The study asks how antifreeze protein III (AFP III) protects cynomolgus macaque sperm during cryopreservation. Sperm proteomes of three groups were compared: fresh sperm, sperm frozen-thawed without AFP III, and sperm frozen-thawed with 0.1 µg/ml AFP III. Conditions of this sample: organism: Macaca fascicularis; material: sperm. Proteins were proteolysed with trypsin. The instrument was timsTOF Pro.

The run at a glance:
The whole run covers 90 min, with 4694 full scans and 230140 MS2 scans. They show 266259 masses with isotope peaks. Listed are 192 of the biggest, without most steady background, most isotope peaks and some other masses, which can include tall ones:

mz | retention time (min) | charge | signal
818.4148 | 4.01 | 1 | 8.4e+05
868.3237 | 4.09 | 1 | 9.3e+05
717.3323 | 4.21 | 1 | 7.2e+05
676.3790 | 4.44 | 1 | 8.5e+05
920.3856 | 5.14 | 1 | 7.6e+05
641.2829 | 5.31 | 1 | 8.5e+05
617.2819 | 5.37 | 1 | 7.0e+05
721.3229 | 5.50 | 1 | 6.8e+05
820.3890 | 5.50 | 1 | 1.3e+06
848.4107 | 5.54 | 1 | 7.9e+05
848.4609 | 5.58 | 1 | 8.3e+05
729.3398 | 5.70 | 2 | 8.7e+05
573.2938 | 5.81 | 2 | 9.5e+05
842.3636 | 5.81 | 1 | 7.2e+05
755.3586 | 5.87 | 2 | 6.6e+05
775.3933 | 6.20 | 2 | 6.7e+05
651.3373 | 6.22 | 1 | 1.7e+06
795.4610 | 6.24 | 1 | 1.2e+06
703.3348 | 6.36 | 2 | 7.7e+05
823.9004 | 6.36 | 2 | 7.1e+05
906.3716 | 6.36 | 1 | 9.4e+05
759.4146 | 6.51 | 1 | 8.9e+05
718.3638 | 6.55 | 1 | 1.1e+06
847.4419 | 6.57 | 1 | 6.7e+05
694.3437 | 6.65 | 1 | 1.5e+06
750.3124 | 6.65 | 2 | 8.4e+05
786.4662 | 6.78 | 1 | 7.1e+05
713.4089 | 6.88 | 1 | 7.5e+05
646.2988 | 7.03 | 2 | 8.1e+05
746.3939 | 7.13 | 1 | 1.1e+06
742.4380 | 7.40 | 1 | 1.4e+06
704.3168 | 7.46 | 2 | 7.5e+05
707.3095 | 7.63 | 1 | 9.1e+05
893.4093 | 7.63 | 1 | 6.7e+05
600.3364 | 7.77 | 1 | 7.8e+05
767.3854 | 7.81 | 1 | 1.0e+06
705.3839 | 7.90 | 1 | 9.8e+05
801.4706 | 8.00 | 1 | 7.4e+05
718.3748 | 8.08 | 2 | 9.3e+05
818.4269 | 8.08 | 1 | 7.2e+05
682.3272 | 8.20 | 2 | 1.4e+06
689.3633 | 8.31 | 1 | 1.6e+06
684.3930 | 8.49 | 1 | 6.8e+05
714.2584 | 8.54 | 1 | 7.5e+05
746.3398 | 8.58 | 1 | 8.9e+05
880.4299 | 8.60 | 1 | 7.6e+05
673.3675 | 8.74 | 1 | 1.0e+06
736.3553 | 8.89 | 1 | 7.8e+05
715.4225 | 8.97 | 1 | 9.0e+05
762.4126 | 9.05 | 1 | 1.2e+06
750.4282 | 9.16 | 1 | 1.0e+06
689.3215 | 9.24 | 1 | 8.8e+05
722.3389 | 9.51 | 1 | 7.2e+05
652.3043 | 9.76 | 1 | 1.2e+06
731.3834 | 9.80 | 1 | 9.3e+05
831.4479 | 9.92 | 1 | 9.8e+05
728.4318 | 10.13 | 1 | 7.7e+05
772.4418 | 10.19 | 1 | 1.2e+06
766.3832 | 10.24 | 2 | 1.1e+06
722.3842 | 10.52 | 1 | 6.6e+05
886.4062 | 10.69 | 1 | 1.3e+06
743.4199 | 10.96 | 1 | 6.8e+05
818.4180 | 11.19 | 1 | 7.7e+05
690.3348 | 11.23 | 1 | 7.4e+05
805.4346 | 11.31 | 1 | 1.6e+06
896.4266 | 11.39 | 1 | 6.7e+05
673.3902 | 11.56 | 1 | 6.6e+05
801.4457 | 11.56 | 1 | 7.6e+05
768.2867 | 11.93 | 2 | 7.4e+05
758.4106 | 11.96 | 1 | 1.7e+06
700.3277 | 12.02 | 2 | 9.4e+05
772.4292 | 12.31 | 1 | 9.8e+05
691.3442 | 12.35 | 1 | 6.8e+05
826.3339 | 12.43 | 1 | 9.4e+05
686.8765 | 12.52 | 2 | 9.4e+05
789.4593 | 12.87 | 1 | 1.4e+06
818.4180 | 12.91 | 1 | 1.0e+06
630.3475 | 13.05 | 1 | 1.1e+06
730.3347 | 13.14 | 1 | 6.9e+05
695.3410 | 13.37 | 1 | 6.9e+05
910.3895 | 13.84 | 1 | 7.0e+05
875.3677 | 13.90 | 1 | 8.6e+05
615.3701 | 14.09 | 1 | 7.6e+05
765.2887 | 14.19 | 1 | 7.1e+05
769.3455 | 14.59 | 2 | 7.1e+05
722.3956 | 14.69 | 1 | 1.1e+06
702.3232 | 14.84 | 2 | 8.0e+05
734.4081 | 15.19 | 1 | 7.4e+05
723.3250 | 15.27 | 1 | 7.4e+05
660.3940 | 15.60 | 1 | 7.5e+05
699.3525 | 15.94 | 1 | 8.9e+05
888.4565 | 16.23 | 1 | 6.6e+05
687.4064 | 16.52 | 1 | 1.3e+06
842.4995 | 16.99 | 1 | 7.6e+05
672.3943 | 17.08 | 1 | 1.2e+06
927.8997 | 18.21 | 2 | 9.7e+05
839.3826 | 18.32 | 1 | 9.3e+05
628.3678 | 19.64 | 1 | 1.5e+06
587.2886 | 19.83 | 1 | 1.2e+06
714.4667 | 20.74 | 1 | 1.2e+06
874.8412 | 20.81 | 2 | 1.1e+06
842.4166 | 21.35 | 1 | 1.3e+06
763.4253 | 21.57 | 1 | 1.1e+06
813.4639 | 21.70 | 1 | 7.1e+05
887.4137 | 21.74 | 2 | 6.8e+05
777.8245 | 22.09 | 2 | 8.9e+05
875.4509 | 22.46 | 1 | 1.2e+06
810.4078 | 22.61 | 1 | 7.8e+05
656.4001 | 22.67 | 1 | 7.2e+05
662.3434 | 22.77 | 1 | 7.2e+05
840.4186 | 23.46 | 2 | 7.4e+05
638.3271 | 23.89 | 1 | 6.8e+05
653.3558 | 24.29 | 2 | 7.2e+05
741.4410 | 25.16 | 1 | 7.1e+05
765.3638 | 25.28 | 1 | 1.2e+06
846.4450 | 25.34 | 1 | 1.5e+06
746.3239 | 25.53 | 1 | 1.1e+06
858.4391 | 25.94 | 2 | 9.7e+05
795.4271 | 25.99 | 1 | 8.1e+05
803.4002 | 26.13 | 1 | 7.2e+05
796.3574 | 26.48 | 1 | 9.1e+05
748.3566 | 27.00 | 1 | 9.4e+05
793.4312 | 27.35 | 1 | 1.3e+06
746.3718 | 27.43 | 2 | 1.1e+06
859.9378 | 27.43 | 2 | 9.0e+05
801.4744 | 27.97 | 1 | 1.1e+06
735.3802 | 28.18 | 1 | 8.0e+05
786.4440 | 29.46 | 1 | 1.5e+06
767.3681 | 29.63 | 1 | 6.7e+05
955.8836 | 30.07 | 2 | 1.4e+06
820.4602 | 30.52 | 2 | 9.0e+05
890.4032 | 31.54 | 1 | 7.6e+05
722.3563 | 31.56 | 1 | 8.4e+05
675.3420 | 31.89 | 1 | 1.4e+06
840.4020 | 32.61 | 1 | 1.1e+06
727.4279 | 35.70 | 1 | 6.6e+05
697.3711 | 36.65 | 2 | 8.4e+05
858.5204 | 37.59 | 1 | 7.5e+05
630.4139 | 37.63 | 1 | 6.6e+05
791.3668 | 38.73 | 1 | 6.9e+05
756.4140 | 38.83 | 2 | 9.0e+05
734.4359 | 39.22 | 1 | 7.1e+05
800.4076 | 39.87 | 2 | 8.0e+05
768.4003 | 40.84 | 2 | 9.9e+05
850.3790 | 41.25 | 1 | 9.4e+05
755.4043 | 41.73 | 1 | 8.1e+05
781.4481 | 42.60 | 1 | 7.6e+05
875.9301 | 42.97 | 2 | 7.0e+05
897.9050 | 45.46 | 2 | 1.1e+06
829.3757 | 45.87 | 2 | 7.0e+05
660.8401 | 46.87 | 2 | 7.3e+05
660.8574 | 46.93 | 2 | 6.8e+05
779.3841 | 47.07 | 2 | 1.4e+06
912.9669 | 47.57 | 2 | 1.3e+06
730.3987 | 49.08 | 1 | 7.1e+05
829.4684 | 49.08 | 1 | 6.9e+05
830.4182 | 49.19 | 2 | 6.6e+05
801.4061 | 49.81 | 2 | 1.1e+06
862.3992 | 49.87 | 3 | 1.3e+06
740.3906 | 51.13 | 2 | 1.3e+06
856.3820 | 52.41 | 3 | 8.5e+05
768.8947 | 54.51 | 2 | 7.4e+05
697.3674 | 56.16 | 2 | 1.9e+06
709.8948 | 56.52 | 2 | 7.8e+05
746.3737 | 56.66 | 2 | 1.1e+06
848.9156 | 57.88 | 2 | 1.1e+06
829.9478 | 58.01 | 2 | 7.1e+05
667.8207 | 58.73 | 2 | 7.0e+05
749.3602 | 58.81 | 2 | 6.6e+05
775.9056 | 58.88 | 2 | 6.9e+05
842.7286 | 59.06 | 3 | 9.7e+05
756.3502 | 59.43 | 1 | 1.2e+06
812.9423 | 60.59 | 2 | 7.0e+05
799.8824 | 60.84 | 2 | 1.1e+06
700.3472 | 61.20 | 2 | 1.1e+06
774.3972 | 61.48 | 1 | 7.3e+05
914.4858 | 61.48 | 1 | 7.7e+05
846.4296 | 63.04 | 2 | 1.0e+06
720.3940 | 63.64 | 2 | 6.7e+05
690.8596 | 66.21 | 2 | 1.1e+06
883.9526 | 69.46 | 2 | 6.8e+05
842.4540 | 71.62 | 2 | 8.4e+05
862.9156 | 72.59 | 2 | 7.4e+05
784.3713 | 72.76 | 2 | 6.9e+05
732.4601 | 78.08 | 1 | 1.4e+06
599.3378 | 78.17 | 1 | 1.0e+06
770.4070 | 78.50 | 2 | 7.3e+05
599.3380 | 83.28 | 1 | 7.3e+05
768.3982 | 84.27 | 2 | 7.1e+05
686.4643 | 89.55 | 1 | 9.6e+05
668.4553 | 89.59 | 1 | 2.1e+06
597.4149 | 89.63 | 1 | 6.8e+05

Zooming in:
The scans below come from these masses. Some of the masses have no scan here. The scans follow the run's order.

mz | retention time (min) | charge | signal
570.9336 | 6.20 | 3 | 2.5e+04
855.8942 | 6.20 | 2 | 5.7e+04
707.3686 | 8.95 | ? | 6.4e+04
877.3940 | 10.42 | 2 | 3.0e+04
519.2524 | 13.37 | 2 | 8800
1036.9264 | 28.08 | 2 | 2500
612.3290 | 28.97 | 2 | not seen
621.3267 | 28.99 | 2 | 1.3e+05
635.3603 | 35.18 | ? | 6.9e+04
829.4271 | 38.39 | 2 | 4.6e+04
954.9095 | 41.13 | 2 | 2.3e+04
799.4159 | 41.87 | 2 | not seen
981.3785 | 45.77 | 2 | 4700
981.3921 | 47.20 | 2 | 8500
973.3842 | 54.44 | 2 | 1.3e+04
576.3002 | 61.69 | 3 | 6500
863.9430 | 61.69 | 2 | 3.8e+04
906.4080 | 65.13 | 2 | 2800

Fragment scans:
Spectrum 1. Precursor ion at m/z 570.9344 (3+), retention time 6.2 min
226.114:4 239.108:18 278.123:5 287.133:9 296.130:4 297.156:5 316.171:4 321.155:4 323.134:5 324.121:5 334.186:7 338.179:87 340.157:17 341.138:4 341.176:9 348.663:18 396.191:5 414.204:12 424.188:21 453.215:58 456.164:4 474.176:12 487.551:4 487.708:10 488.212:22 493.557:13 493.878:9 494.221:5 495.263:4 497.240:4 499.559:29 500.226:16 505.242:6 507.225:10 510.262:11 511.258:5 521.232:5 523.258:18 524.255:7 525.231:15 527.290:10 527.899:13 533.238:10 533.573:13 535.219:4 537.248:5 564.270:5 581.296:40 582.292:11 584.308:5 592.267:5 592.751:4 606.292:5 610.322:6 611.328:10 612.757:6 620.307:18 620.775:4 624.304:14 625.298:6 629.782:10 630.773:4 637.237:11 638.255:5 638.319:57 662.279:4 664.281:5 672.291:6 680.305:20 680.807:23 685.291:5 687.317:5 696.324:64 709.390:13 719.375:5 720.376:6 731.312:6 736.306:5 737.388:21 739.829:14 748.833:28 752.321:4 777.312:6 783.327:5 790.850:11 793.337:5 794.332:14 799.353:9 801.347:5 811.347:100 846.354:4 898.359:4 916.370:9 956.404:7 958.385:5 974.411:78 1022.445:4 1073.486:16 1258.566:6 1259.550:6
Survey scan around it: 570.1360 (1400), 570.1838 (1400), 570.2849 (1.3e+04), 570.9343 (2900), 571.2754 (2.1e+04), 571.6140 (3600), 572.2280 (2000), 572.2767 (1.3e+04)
First choice: ITHTGQVYDDKDYR
Estimated confidence: secure
Marked peaks:
338.179 → y2+
581.296 → y4+
696.324 → y5+
348.663 → y5++
811.347 → y6+
974.411 → y7+
487.708 → y7++
1073.486 → y8+
537.248 → y8++
1258.566 → y10+
629.782 → y10++
680.305 → y11++
748.833 → y12++
499.559 → y12+++
799.353 → y13++
533.238 → y13+++
510.262 → b5+
638.319 → b6+
737.388 → b7+
687.317 → b12++
321.155 → y2-NH3+
564.270 → y4-NH3+
340.157 → y5-NH3++
793.337 → y6-H2O+
794.332 → y6-NH3+
956.404 → y7-H2O+
592.267 → y9-H2O++
592.751 → y9-NH3++
620.775 → y10-H2O++
739.829 → y12-H2O++
790.850 → y13-NH3++
334.186 → b3-H2O+
620.307 → b6-H2O+
719.375 → b7-H2O+
610.322 → a6+
709.390 → a7+
278.123 → int(HTG-H2O)
287.133 → int(TGQ)
296.130 → int(HTG)
424.188 → int(HTGQ)
474.176 → int(DDKD)
533.573 → y13+++ 13C
680.807 → y11++ 13C

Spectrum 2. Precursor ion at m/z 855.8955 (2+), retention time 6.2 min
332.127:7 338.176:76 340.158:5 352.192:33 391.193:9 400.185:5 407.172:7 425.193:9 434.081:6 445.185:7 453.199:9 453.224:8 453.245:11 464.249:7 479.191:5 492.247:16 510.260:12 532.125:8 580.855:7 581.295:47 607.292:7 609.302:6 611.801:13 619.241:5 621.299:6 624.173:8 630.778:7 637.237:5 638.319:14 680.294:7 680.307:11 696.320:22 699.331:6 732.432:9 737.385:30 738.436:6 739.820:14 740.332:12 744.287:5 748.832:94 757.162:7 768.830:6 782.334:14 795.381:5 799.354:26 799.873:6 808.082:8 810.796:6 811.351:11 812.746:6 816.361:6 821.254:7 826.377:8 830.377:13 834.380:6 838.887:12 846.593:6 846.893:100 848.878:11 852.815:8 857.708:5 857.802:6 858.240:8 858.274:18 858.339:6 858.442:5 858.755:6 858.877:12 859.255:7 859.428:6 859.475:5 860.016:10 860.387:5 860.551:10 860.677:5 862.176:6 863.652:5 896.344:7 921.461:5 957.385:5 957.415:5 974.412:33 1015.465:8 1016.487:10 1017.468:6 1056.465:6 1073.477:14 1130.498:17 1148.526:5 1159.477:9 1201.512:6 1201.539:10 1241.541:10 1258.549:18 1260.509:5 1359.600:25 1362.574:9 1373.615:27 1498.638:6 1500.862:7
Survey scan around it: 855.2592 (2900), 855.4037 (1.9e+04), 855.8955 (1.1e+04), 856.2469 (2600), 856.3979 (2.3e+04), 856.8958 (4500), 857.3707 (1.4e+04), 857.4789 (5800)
The same neutral mass as scan 1, in a different charge state and at about the same time. Recurring here: scan 1's y5+, y6+, y7+, y8+, y10+, y11++, y12++ and y13++.
First choice: ITHTGQVYDDKDYR
Estimated confidence: secure
Marked peaks:
338.176 → y2+
453.199 → y3+
581.295 → y4+
696.320 → y5+
811.351 → y6+
974.412 → y7+
1073.477 → y8+
1201.539 → y9+
1258.549 → y10+
1359.600 → y11+
680.307 → y11++
748.832 → y12++
799.354 → y13++
352.192 → b3+
453.245 → b4+
510.260 → b5+
638.319 → b6+
737.385 → b7+
1015.465 → b9+
1130.498 → b10+
1373.615 → b12+
768.830 → b13++
957.385 → y7-NH3+
479.191 → y7-NH3++
1056.465 → y8-NH3+
1241.541 → y10-NH3+
739.820 → y12-H2O++
740.332 → y12-NH3++
492.247 → b5-H2O+
621.299 → b6-NH3+
846.893 → precursor-H2O++
340.158 → int(THT)
391.193 → int(QVY)

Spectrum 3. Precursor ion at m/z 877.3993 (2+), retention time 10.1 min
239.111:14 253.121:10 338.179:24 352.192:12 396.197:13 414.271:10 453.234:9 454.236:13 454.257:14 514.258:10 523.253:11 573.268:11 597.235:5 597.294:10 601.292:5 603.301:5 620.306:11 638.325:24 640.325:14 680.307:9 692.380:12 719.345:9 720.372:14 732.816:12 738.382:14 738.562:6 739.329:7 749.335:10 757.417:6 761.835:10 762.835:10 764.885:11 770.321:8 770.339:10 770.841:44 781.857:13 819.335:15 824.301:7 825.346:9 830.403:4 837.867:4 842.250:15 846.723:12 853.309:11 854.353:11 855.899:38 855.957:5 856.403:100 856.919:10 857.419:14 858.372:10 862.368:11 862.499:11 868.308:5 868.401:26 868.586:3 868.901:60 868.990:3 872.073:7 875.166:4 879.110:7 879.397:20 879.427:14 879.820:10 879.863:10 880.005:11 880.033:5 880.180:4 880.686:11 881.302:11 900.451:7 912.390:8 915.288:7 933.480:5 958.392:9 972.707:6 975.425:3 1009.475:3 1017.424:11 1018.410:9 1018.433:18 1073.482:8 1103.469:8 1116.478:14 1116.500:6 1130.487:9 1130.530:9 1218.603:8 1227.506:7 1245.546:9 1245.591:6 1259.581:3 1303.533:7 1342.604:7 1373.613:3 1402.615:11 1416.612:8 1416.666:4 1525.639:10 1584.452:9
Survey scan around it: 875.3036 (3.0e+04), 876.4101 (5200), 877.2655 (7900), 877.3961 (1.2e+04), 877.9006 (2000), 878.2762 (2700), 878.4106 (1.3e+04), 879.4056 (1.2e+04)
Compared with scan 1, the neutral mass is about 43.00 Da heavier. The peaks in common include that scan's b6+ and y2+. Shifted by that mass, divided by the ion's charge: that scan's y5+ to 739.329, y6+ to 854.353, y7+ to 1017.424, y8+ to 1116.500, y12++ to 770.339.
First choice: ITHTGQVYDDK(+43.01)DYR
Estimated confidence: probable
Marked peaks:
338.179 → y2+
739.329 → y5+
854.353 → y6+
1017.424 → y7+
1116.500 → y8+
1402.615 → y11+
770.339 → y12++
352.192 → b3+
453.234 → b4+
638.325 → b6+
900.451 → b8+
1130.530 → b10+
1416.666 → b12+
1227.506 → y9-NH3+
761.835 → y12-NH3++
620.306 → b6-H2O+
720.372 → b7-NH3+
868.401 → precursor-H2O++
868.901 → precursor-NH3++

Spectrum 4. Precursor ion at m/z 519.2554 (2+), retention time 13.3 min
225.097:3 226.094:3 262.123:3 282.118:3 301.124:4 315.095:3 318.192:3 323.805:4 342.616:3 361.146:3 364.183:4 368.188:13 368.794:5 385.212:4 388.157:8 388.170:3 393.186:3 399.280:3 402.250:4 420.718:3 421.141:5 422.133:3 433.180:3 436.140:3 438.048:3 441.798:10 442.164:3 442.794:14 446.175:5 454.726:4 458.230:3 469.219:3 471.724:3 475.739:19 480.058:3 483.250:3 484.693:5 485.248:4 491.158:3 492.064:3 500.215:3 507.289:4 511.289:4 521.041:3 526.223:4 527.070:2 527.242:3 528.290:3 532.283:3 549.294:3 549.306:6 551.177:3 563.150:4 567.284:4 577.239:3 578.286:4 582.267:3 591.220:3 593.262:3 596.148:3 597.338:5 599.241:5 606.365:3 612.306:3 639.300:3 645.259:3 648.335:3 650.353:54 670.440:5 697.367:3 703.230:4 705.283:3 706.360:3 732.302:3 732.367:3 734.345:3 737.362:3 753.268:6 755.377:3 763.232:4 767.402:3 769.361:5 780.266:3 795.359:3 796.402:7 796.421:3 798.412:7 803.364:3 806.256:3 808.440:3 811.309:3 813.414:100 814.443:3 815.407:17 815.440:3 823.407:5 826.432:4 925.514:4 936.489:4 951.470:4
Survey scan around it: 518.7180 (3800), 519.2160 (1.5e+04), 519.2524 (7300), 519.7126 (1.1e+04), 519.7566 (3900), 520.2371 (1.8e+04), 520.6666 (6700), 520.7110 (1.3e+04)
First choice: SHYTFNLR
Estimated confidence: secure
Marked peaks:
549.306 → y4+
650.353 → y5+
813.414 → y6+
475.739 → y7++
225.097 → b2+
388.157 → b3+
385.212 → y3-NH3+
532.283 → y4-NH3+
732.302 → b6-H2O+
526.223 → int(YTFN)

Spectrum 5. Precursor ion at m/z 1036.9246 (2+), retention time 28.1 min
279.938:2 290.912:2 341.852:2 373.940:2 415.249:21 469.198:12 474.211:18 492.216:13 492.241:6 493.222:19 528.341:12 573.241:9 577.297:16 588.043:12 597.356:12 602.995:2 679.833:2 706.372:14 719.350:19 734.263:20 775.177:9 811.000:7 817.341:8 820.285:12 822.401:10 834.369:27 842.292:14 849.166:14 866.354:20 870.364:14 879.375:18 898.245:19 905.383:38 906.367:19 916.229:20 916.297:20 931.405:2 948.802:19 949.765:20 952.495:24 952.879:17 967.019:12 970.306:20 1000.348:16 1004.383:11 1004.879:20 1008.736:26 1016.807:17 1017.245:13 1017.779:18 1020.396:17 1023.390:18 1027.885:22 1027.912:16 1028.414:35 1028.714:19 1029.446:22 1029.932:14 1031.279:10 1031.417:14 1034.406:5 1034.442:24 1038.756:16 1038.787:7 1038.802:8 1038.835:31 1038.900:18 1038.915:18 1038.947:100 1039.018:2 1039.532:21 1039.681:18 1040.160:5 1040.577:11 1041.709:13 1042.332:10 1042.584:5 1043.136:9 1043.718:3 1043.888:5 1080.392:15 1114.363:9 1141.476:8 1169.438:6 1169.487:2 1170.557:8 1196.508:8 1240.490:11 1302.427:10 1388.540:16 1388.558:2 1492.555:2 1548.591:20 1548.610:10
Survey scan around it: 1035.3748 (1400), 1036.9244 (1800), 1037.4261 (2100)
First choice: GIGDSGYTQC(+57.02)EADNLQC(+57.02)GK
Estimated confidence: favoured
Marked peaks:
492.216 → y4+
719.350 → y6+
834.369 → y7+
1034.442 → y9+
879.375 → b9+
474.211 → y4-H2O+
817.341 → y7-NH3+
469.198 → b6-H2O+
1027.912 → precursor-H2O++
1028.414 → precursor-NH3++

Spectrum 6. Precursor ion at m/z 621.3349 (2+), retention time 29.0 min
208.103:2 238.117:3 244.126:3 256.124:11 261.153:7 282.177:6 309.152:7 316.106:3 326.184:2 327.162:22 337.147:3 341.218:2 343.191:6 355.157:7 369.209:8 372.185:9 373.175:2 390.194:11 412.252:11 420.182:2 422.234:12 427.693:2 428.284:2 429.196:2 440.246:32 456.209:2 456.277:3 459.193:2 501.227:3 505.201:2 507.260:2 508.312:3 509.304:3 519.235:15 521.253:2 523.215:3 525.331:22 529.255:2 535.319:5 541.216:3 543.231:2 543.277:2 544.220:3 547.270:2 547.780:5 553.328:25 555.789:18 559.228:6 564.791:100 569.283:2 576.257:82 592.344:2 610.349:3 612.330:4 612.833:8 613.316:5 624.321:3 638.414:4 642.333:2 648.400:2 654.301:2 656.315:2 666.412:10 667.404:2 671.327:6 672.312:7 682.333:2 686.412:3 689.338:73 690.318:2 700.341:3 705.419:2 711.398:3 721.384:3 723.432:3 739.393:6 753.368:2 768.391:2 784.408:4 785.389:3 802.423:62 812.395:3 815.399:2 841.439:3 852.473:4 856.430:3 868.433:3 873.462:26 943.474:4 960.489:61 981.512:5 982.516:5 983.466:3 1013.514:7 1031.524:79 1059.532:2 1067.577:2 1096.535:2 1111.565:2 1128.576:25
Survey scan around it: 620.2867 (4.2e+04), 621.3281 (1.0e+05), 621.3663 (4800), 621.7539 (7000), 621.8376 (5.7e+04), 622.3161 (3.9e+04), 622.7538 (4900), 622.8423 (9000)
First choice: LPASALLGEENK
Estimated confidence: secure
Marked peaks:
261.153 → y2+
390.194 → y3+
519.235 → y4+
576.257 → y5+
689.338 → y6+
802.423 → y7+
873.462 → y8+
960.489 → y9+
1031.524 → y10+
1128.576 → y11+
564.791 → y11++
282.177 → b3+
369.209 → b4+
440.246 → b5+
553.328 → b6+
666.412 → b7+
723.432 → b8+
852.473 → b9+
981.512 → b10+
244.126 → y2-NH3+
372.185 → y3-H2O+
501.227 → y4-H2O+
559.228 → y5-NH3+
671.327 → y6-H2O+
672.312 → y6-NH3+
784.408 → y7-H2O+
785.389 → y7-NH3+
856.430 → y8-NH3+
1013.514 → y10-H2O+
507.260 → y10-H2O++
555.789 → y11-H2O++
422.234 → b5-H2O+
535.319 → b6-H2O+
648.400 → b7-H2O+
705.419 → b8-H2O+
412.252 → a5+
525.331 → a6+
638.414 → a7+
612.330 → precursor-H2O++
238.117 → int(PAS-H2O)
256.124 → int(PAS)
327.162 → int(PASA)
343.191 → int(ASAL)
429.196 → int(LGEE)
982.516 → b10+ 13C

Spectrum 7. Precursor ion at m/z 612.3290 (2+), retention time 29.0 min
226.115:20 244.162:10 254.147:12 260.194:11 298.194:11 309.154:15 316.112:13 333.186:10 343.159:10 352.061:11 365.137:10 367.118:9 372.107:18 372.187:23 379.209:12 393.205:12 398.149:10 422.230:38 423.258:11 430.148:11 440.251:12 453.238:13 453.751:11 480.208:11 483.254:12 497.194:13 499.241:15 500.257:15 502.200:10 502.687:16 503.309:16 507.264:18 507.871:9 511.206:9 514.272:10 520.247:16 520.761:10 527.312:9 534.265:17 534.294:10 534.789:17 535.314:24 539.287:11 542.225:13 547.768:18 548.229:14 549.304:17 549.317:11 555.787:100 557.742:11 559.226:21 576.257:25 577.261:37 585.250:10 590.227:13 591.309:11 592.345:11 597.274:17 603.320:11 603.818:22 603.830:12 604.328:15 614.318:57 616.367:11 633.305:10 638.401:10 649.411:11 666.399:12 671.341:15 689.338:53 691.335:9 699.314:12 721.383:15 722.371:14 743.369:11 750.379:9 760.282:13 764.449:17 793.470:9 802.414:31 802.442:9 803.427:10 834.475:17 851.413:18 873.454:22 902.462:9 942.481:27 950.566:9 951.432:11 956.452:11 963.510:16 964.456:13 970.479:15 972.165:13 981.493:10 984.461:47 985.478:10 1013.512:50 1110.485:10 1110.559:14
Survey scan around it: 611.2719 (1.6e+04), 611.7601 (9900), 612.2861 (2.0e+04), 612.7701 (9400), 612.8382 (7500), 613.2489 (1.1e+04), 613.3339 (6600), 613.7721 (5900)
Compared with scan 6, this peptide measures about 18.01 Da lighter. Recurring here: that scan's y5+, y6+ and y8+. Moved by the same mass: scan 6's b5+ to 422.230, b6+ to 535.314, b9+ to 834.475, b10+ to 963.510, y9+ to 942.481.
First choice: LPAS(-18.01)ALLGEENK
Estimated confidence: probable
Marked peaks:
576.257 → y5+
689.338 → y6+
802.442 → y7+
873.454 → y8+
942.481 → y9+
1013.512 → y10+
507.264 → y10++
1110.559 → y11+
555.787 → y11++
422.230 → b5+
535.314 → b6+
834.475 → b9+
963.510 → b10+
372.187 → y3-H2O+
502.200 → y4-NH3+
559.226 → y5-NH3+
671.341 → y6-H2O+
393.205 → y7-NH3++
333.186 → b4-H2O+
603.320 → precursor-H2O++
603.818 → precursor-NH3++
254.147 → int(S(-18.01)AL)
309.154 → int(PAS(-18.01)A)
316.112 → int(GEE)

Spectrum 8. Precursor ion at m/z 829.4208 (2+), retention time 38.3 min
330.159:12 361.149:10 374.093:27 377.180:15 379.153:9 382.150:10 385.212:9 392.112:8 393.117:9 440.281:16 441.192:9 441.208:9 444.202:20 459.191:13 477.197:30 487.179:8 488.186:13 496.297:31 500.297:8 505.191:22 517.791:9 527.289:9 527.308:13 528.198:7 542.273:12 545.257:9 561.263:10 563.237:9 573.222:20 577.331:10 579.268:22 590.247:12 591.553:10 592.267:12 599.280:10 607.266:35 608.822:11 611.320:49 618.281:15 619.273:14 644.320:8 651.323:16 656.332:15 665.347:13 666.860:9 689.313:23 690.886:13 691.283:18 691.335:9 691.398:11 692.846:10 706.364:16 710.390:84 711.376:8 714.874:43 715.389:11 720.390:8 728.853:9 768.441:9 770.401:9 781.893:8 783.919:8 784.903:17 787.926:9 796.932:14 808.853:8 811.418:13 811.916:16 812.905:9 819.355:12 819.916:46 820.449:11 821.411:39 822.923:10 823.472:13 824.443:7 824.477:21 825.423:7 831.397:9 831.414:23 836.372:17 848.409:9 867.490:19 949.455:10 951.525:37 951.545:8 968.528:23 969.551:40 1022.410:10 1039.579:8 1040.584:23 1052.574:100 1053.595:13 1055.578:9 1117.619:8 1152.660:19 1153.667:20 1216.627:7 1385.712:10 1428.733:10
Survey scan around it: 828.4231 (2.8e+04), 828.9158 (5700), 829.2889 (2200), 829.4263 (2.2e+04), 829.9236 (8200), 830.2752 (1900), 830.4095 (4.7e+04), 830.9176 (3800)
First choice: none found

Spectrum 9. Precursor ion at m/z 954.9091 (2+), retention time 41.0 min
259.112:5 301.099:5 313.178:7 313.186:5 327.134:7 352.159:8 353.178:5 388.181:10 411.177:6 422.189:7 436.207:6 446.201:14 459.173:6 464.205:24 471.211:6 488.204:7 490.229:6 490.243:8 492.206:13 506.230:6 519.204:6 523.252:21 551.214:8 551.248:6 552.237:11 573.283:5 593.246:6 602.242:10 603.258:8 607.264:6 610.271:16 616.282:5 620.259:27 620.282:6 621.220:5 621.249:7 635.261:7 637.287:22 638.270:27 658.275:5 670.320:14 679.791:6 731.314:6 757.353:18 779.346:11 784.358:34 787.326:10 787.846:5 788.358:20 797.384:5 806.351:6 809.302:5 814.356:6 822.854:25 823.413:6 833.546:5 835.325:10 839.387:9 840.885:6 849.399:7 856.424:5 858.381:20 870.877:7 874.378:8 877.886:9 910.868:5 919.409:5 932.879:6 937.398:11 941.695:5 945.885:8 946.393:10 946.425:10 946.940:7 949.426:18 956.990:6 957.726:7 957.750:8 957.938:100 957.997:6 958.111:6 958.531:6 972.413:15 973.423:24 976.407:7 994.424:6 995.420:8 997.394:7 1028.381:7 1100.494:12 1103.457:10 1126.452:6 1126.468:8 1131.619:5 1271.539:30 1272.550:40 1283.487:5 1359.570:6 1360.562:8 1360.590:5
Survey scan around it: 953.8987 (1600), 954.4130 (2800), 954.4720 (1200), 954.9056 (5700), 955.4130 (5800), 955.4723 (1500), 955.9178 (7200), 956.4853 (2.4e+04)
First choice: YTAQSSPAMGMFNTSMGK
Estimated confidence: secure
Marked peaks:
523.252 → y5+
637.287 → y6+
784.358 → y7+
972.413 → y9+
1103.457 → y10+
552.237 → y10++
1271.539 → y12+
679.791 → y13++
787.326 → y15++
822.854 → y16++
464.205 → b4+
551.248 → b5+
638.270 → b6+
806.351 → b8+
937.398 → b9+
994.424 → b10+
1272.550 → b12+
506.230 → y5-NH3+
620.282 → y6-NH3+
814.356 → y16-NH3++
446.201 → b4-H2O+
620.259 → b6-H2O+
621.249 → b6-NH3+
788.358 → b8-H2O+
919.409 → b9-H2O+
976.407 → b10-H2O+
945.885 → precursor-H2O++
946.393 → precursor-NH3++
388.181 → int(TAQS)
635.261 → int(PAMGMF)

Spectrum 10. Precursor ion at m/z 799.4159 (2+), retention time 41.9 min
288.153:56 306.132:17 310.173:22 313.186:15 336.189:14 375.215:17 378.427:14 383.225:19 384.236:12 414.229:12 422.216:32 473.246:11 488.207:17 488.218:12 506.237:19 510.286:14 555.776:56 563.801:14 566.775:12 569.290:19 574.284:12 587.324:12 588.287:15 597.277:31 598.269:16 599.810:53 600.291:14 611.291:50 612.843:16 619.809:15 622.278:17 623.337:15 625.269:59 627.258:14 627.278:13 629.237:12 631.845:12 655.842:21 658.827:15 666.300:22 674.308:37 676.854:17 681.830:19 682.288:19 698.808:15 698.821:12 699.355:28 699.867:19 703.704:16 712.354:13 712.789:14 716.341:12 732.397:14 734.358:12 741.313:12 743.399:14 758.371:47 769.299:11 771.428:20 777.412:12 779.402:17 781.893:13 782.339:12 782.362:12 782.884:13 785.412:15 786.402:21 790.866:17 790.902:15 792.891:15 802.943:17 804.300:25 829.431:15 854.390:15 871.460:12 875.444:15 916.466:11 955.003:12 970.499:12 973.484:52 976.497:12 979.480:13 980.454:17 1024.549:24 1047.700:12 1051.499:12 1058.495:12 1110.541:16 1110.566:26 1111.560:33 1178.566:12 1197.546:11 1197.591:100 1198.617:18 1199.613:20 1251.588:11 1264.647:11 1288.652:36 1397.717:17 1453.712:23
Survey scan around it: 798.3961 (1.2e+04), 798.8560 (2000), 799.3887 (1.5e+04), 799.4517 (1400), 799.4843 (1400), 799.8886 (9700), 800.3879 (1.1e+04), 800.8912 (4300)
First choice: SLSLPWRPSTYYK
Estimated confidence: secure
Marked peaks:
310.173 → y2+
473.246 → y3+
574.284 → y4+
758.371 → y6+
1197.591 → y9+
655.842 → y10++
1397.717 → y11+
699.355 → y11++
288.153 → b3+
1024.549 → b9+
1288.652 → b11+
383.225 → b4-H2O+
790.902 → precursor-NH3++

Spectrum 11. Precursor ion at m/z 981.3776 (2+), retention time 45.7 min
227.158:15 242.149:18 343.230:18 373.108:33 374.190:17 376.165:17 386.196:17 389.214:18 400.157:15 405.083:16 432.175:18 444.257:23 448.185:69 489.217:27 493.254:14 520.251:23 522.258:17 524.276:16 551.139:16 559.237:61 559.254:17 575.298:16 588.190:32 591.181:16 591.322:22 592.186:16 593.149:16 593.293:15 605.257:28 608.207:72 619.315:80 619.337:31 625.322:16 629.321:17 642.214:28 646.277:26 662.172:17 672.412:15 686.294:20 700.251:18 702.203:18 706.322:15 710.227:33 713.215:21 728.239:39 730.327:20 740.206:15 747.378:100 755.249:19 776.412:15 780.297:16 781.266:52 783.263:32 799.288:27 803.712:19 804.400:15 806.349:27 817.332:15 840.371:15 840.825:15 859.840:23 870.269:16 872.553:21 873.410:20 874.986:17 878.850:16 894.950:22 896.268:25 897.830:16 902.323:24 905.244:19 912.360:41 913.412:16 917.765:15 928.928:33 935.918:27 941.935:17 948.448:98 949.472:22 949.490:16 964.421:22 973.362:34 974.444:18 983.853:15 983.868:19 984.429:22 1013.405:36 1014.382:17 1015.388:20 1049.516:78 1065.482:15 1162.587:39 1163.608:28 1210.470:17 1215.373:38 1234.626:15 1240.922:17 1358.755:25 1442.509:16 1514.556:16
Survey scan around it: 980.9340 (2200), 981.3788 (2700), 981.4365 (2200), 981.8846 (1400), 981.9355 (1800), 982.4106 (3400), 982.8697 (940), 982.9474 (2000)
First choice: LQFMVQGC(+57.02)ENM(+15.99)C(+57.02)PSMN
Estimated confidence: secure
Marked peaks:
448.185 → y4+
608.207 → y5+
755.249 → y6+
1215.373 → y10+
1442.509 → y12+
242.149 → b2+
389.214 → b3+
520.251 → b4+
619.337 → b5+
747.378 → b6+
804.400 → b7+
964.421 → b8+
1514.556 → b12+
591.181 → y5-NH3+

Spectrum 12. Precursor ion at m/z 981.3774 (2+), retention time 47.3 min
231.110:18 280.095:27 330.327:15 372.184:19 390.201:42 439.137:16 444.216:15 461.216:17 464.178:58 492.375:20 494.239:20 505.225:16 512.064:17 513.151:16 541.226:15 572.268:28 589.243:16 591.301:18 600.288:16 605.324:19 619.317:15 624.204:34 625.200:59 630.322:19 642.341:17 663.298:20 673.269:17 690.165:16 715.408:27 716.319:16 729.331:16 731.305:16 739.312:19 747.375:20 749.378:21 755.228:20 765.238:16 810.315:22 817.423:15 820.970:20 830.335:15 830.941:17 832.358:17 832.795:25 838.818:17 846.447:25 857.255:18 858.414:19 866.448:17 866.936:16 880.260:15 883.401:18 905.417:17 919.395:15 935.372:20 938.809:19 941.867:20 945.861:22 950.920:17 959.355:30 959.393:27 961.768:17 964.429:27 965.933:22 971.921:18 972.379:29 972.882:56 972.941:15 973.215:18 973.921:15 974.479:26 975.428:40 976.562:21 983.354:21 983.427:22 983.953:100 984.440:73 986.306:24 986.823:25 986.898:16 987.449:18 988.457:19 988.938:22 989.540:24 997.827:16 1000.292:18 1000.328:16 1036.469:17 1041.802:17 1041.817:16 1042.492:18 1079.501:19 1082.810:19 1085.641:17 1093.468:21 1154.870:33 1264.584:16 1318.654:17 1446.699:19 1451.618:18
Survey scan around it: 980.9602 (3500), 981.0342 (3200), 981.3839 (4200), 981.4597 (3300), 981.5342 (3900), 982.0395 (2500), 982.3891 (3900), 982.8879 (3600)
First choice: LQFMVQGC(+57.02)ENMC(+57.02)PSM(+15.99)N
Estimated confidence: favoured
Marked peaks:
280.095 → y2+
464.178 → y4+
624.204 → y5+
619.317 → b5+
747.375 → b6+
964.429 → b8+
1093.468 → b9+
372.184 → b3-NH3+
972.379 → precursor-H2O++
972.882 → precursor-H2O++ 13C

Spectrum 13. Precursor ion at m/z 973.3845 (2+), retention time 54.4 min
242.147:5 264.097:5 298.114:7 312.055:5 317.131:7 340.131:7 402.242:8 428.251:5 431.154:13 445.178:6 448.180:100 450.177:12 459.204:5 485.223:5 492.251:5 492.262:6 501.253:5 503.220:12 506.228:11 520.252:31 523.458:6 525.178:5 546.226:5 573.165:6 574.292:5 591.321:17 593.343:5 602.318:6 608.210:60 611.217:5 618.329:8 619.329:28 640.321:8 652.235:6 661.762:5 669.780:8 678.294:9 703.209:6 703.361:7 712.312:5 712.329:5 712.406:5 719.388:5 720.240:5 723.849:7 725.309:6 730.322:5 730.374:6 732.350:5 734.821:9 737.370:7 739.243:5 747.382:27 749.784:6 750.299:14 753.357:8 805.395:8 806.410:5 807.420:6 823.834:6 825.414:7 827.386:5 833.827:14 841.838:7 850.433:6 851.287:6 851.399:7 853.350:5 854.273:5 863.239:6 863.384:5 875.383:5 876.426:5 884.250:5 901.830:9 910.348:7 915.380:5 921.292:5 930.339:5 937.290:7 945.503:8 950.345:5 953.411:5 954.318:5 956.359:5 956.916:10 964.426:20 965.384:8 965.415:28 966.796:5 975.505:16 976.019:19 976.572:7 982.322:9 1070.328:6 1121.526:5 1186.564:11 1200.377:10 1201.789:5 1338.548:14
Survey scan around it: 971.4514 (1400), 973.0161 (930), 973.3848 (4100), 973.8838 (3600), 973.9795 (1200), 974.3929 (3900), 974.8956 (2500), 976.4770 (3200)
Relative to scan 11, the neutral mass is about 15.99 Da lighter. Shared peaks include that scan's b2+, b4+, b6+, b8+, y4+ and y5+.
First choice: LQFMVQGC(+57.02)ENMC(+57.02)PSMN
Estimated confidence: secure
Marked peaks:
264.097 → y2+
448.180 → y4+
608.210 → y5+
739.243 → y6+
982.322 → y8+
242.147 → b2+
520.252 → b4+
747.382 → b6+
964.426 → b8+
1338.548 → b11+
431.154 → y4-NH3+
445.178 → int(VQGC(+57.02))

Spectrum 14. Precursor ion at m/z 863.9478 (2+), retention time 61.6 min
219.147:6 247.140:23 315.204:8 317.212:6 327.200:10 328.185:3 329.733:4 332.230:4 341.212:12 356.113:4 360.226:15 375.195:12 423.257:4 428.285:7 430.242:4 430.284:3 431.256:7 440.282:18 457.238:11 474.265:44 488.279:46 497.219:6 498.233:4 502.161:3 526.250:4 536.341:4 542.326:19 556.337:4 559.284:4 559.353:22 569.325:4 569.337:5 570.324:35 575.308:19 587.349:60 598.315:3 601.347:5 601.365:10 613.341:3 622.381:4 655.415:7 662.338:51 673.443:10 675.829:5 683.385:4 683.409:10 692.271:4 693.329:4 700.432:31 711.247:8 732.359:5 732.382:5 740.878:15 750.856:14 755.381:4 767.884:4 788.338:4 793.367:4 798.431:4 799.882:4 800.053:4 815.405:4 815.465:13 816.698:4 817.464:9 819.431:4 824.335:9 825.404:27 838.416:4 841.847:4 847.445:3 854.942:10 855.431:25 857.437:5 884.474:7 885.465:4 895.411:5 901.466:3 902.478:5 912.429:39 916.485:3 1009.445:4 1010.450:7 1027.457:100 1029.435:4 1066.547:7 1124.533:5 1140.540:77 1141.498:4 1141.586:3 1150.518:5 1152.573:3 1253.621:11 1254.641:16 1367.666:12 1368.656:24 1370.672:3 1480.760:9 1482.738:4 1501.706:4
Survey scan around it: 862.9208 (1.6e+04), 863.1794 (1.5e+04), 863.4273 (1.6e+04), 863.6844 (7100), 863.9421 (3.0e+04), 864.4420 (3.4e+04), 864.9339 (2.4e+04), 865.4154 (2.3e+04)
First choice: VFINLLDSYSSGNIGK
Estimated confidence: secure
Marked peaks:
317.212 → y3+
431.256 → y4+
488.279 → y5+
575.308 → y6+
662.338 → y7+
825.404 → y8+
912.429 → y9+
1027.457 → y10+
1140.540 → y11+
1253.621 → y12+
1367.666 → y13+
1480.760 → y14+
740.878 → y14++
247.140 → b2+
360.226 → b3+
474.265 → b4+
587.349 → b5+
700.432 → b6+
815.465 → b7+
902.478 → b8+
1152.573 → b10+
895.411 → y9-NH3+
1009.445 → y10-H2O+
675.829 → y13-NH3++
732.359 → y14-NH3++
457.238 → b4-NH3+
569.337 → b5-H2O+
570.324 → b5-NH3+
683.409 → b6-NH3+
798.431 → b7-NH3+
884.474 → b8-H2O+
885.465 → b8-NH3+
219.147 → a2+
332.230 → a3+
559.353 → a5+
854.942 → precursor-H2O++
855.431 → precursor-NH3++
341.212 → int(INL)
375.195 → int(FIN)

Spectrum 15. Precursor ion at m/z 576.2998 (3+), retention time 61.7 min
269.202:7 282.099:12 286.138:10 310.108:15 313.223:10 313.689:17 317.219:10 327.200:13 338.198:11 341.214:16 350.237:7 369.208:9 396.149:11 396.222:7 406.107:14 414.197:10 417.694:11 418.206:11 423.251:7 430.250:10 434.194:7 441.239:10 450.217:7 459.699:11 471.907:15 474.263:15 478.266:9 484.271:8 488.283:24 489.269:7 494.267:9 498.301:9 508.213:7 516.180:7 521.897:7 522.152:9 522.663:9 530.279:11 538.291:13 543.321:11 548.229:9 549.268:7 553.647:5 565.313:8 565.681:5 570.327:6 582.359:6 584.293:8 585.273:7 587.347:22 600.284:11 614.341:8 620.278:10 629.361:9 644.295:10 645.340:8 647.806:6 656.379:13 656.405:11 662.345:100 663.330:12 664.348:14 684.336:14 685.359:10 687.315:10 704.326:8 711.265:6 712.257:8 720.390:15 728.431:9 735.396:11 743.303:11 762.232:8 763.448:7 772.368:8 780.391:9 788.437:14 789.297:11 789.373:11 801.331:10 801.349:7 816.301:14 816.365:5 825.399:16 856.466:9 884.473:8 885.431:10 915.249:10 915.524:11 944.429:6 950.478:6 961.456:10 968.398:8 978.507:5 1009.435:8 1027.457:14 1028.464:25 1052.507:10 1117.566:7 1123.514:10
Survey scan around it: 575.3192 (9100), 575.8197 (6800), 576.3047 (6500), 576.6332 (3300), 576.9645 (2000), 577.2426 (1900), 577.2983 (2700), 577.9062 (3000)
Same neutral mass as scan 14, at another charge and at about the same time. Shared peaks include scan 14's b4+, b5+, y3+, y5+, y7+, y8+ and y10+.
First choice: VFINLLDSYSSGNIGK
Estimated confidence: secure
Marked peaks:
317.219 → y3+
488.283 → y5+
662.345 → y7+
825.399 → y8+
1027.457 → y10+
684.336 → y13++
474.263 → b4+
587.347 → b5+
1009.435 → y10-H2O+
1123.514 → y11-NH3+
570.327 → b5-NH3+
884.473 → b8-H2O+
341.214 → int(INL)

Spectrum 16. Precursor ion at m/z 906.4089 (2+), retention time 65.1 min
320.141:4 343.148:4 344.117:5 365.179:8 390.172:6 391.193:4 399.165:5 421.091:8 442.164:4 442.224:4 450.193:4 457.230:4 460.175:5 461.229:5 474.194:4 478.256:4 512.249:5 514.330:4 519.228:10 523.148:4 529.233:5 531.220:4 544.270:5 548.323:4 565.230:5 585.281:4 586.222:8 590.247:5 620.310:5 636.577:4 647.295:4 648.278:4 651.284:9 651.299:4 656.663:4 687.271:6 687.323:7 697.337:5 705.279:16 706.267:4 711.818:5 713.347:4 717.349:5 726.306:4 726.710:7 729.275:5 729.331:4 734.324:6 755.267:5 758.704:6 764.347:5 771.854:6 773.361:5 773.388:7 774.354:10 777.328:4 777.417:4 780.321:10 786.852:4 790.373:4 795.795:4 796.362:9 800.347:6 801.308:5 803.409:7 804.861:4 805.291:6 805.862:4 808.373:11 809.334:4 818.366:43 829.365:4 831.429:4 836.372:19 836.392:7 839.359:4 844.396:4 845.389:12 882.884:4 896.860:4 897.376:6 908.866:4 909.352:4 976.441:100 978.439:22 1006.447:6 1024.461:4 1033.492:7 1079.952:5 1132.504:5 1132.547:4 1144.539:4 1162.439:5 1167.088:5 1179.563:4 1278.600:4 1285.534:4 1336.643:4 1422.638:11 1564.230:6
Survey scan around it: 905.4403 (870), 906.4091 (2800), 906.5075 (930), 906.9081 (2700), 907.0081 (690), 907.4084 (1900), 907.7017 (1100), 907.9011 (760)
First choice: SGMTTGSTLPVEGGFWAN
Estimated confidence: uncertain
Marked peaks:
390.172 → y3+
651.284 → y6+
780.321 → y7+
976.441 → y9+
836.372 → b9+
1422.638 → b15+
519.228 → y4-H2O+
460.175 → b5-H2O+
705.279 → b8-H2O+
818.366 → b9-H2O+
808.373 → a9+

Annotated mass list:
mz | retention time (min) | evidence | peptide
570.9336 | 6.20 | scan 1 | ITHTGQVYDDKDYR
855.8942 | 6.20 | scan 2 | ITHTGQVYDDKDYR
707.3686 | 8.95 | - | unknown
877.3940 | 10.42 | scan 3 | ITHTGQVYDDK(+43.01)DYR
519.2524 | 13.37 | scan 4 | SHYTFNLR
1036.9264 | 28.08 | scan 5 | GIGDSGYTQC(+57.02)EADNLQC(+57.02)GK (uncertain)
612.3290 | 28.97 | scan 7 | LPAS(-18.01)ALLGEENK
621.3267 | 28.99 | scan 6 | LPASALLGEENK
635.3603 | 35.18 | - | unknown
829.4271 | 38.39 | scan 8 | unknown
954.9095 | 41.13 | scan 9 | YTAQSSPAMGMFNTSMGK
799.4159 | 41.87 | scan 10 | SLSLPWRPSTYYK
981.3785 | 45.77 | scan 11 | LQFMVQGC(+57.02)ENM(+15.99)C(+57.02)PSMN
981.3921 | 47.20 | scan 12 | LQFMVQGC(+57.02)ENMC(+57.02)PSM(+15.99)N (uncertain)
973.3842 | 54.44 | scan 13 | LQFMVQGC(+57.02)ENMC(+57.02)PSMN
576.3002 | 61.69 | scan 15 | VFINLLDSYSSGNIGK
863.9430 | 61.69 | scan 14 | VFINLLDSYSSGNIGK
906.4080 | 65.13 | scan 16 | SGMTTGSTLPVEGGFWAN (uncertain)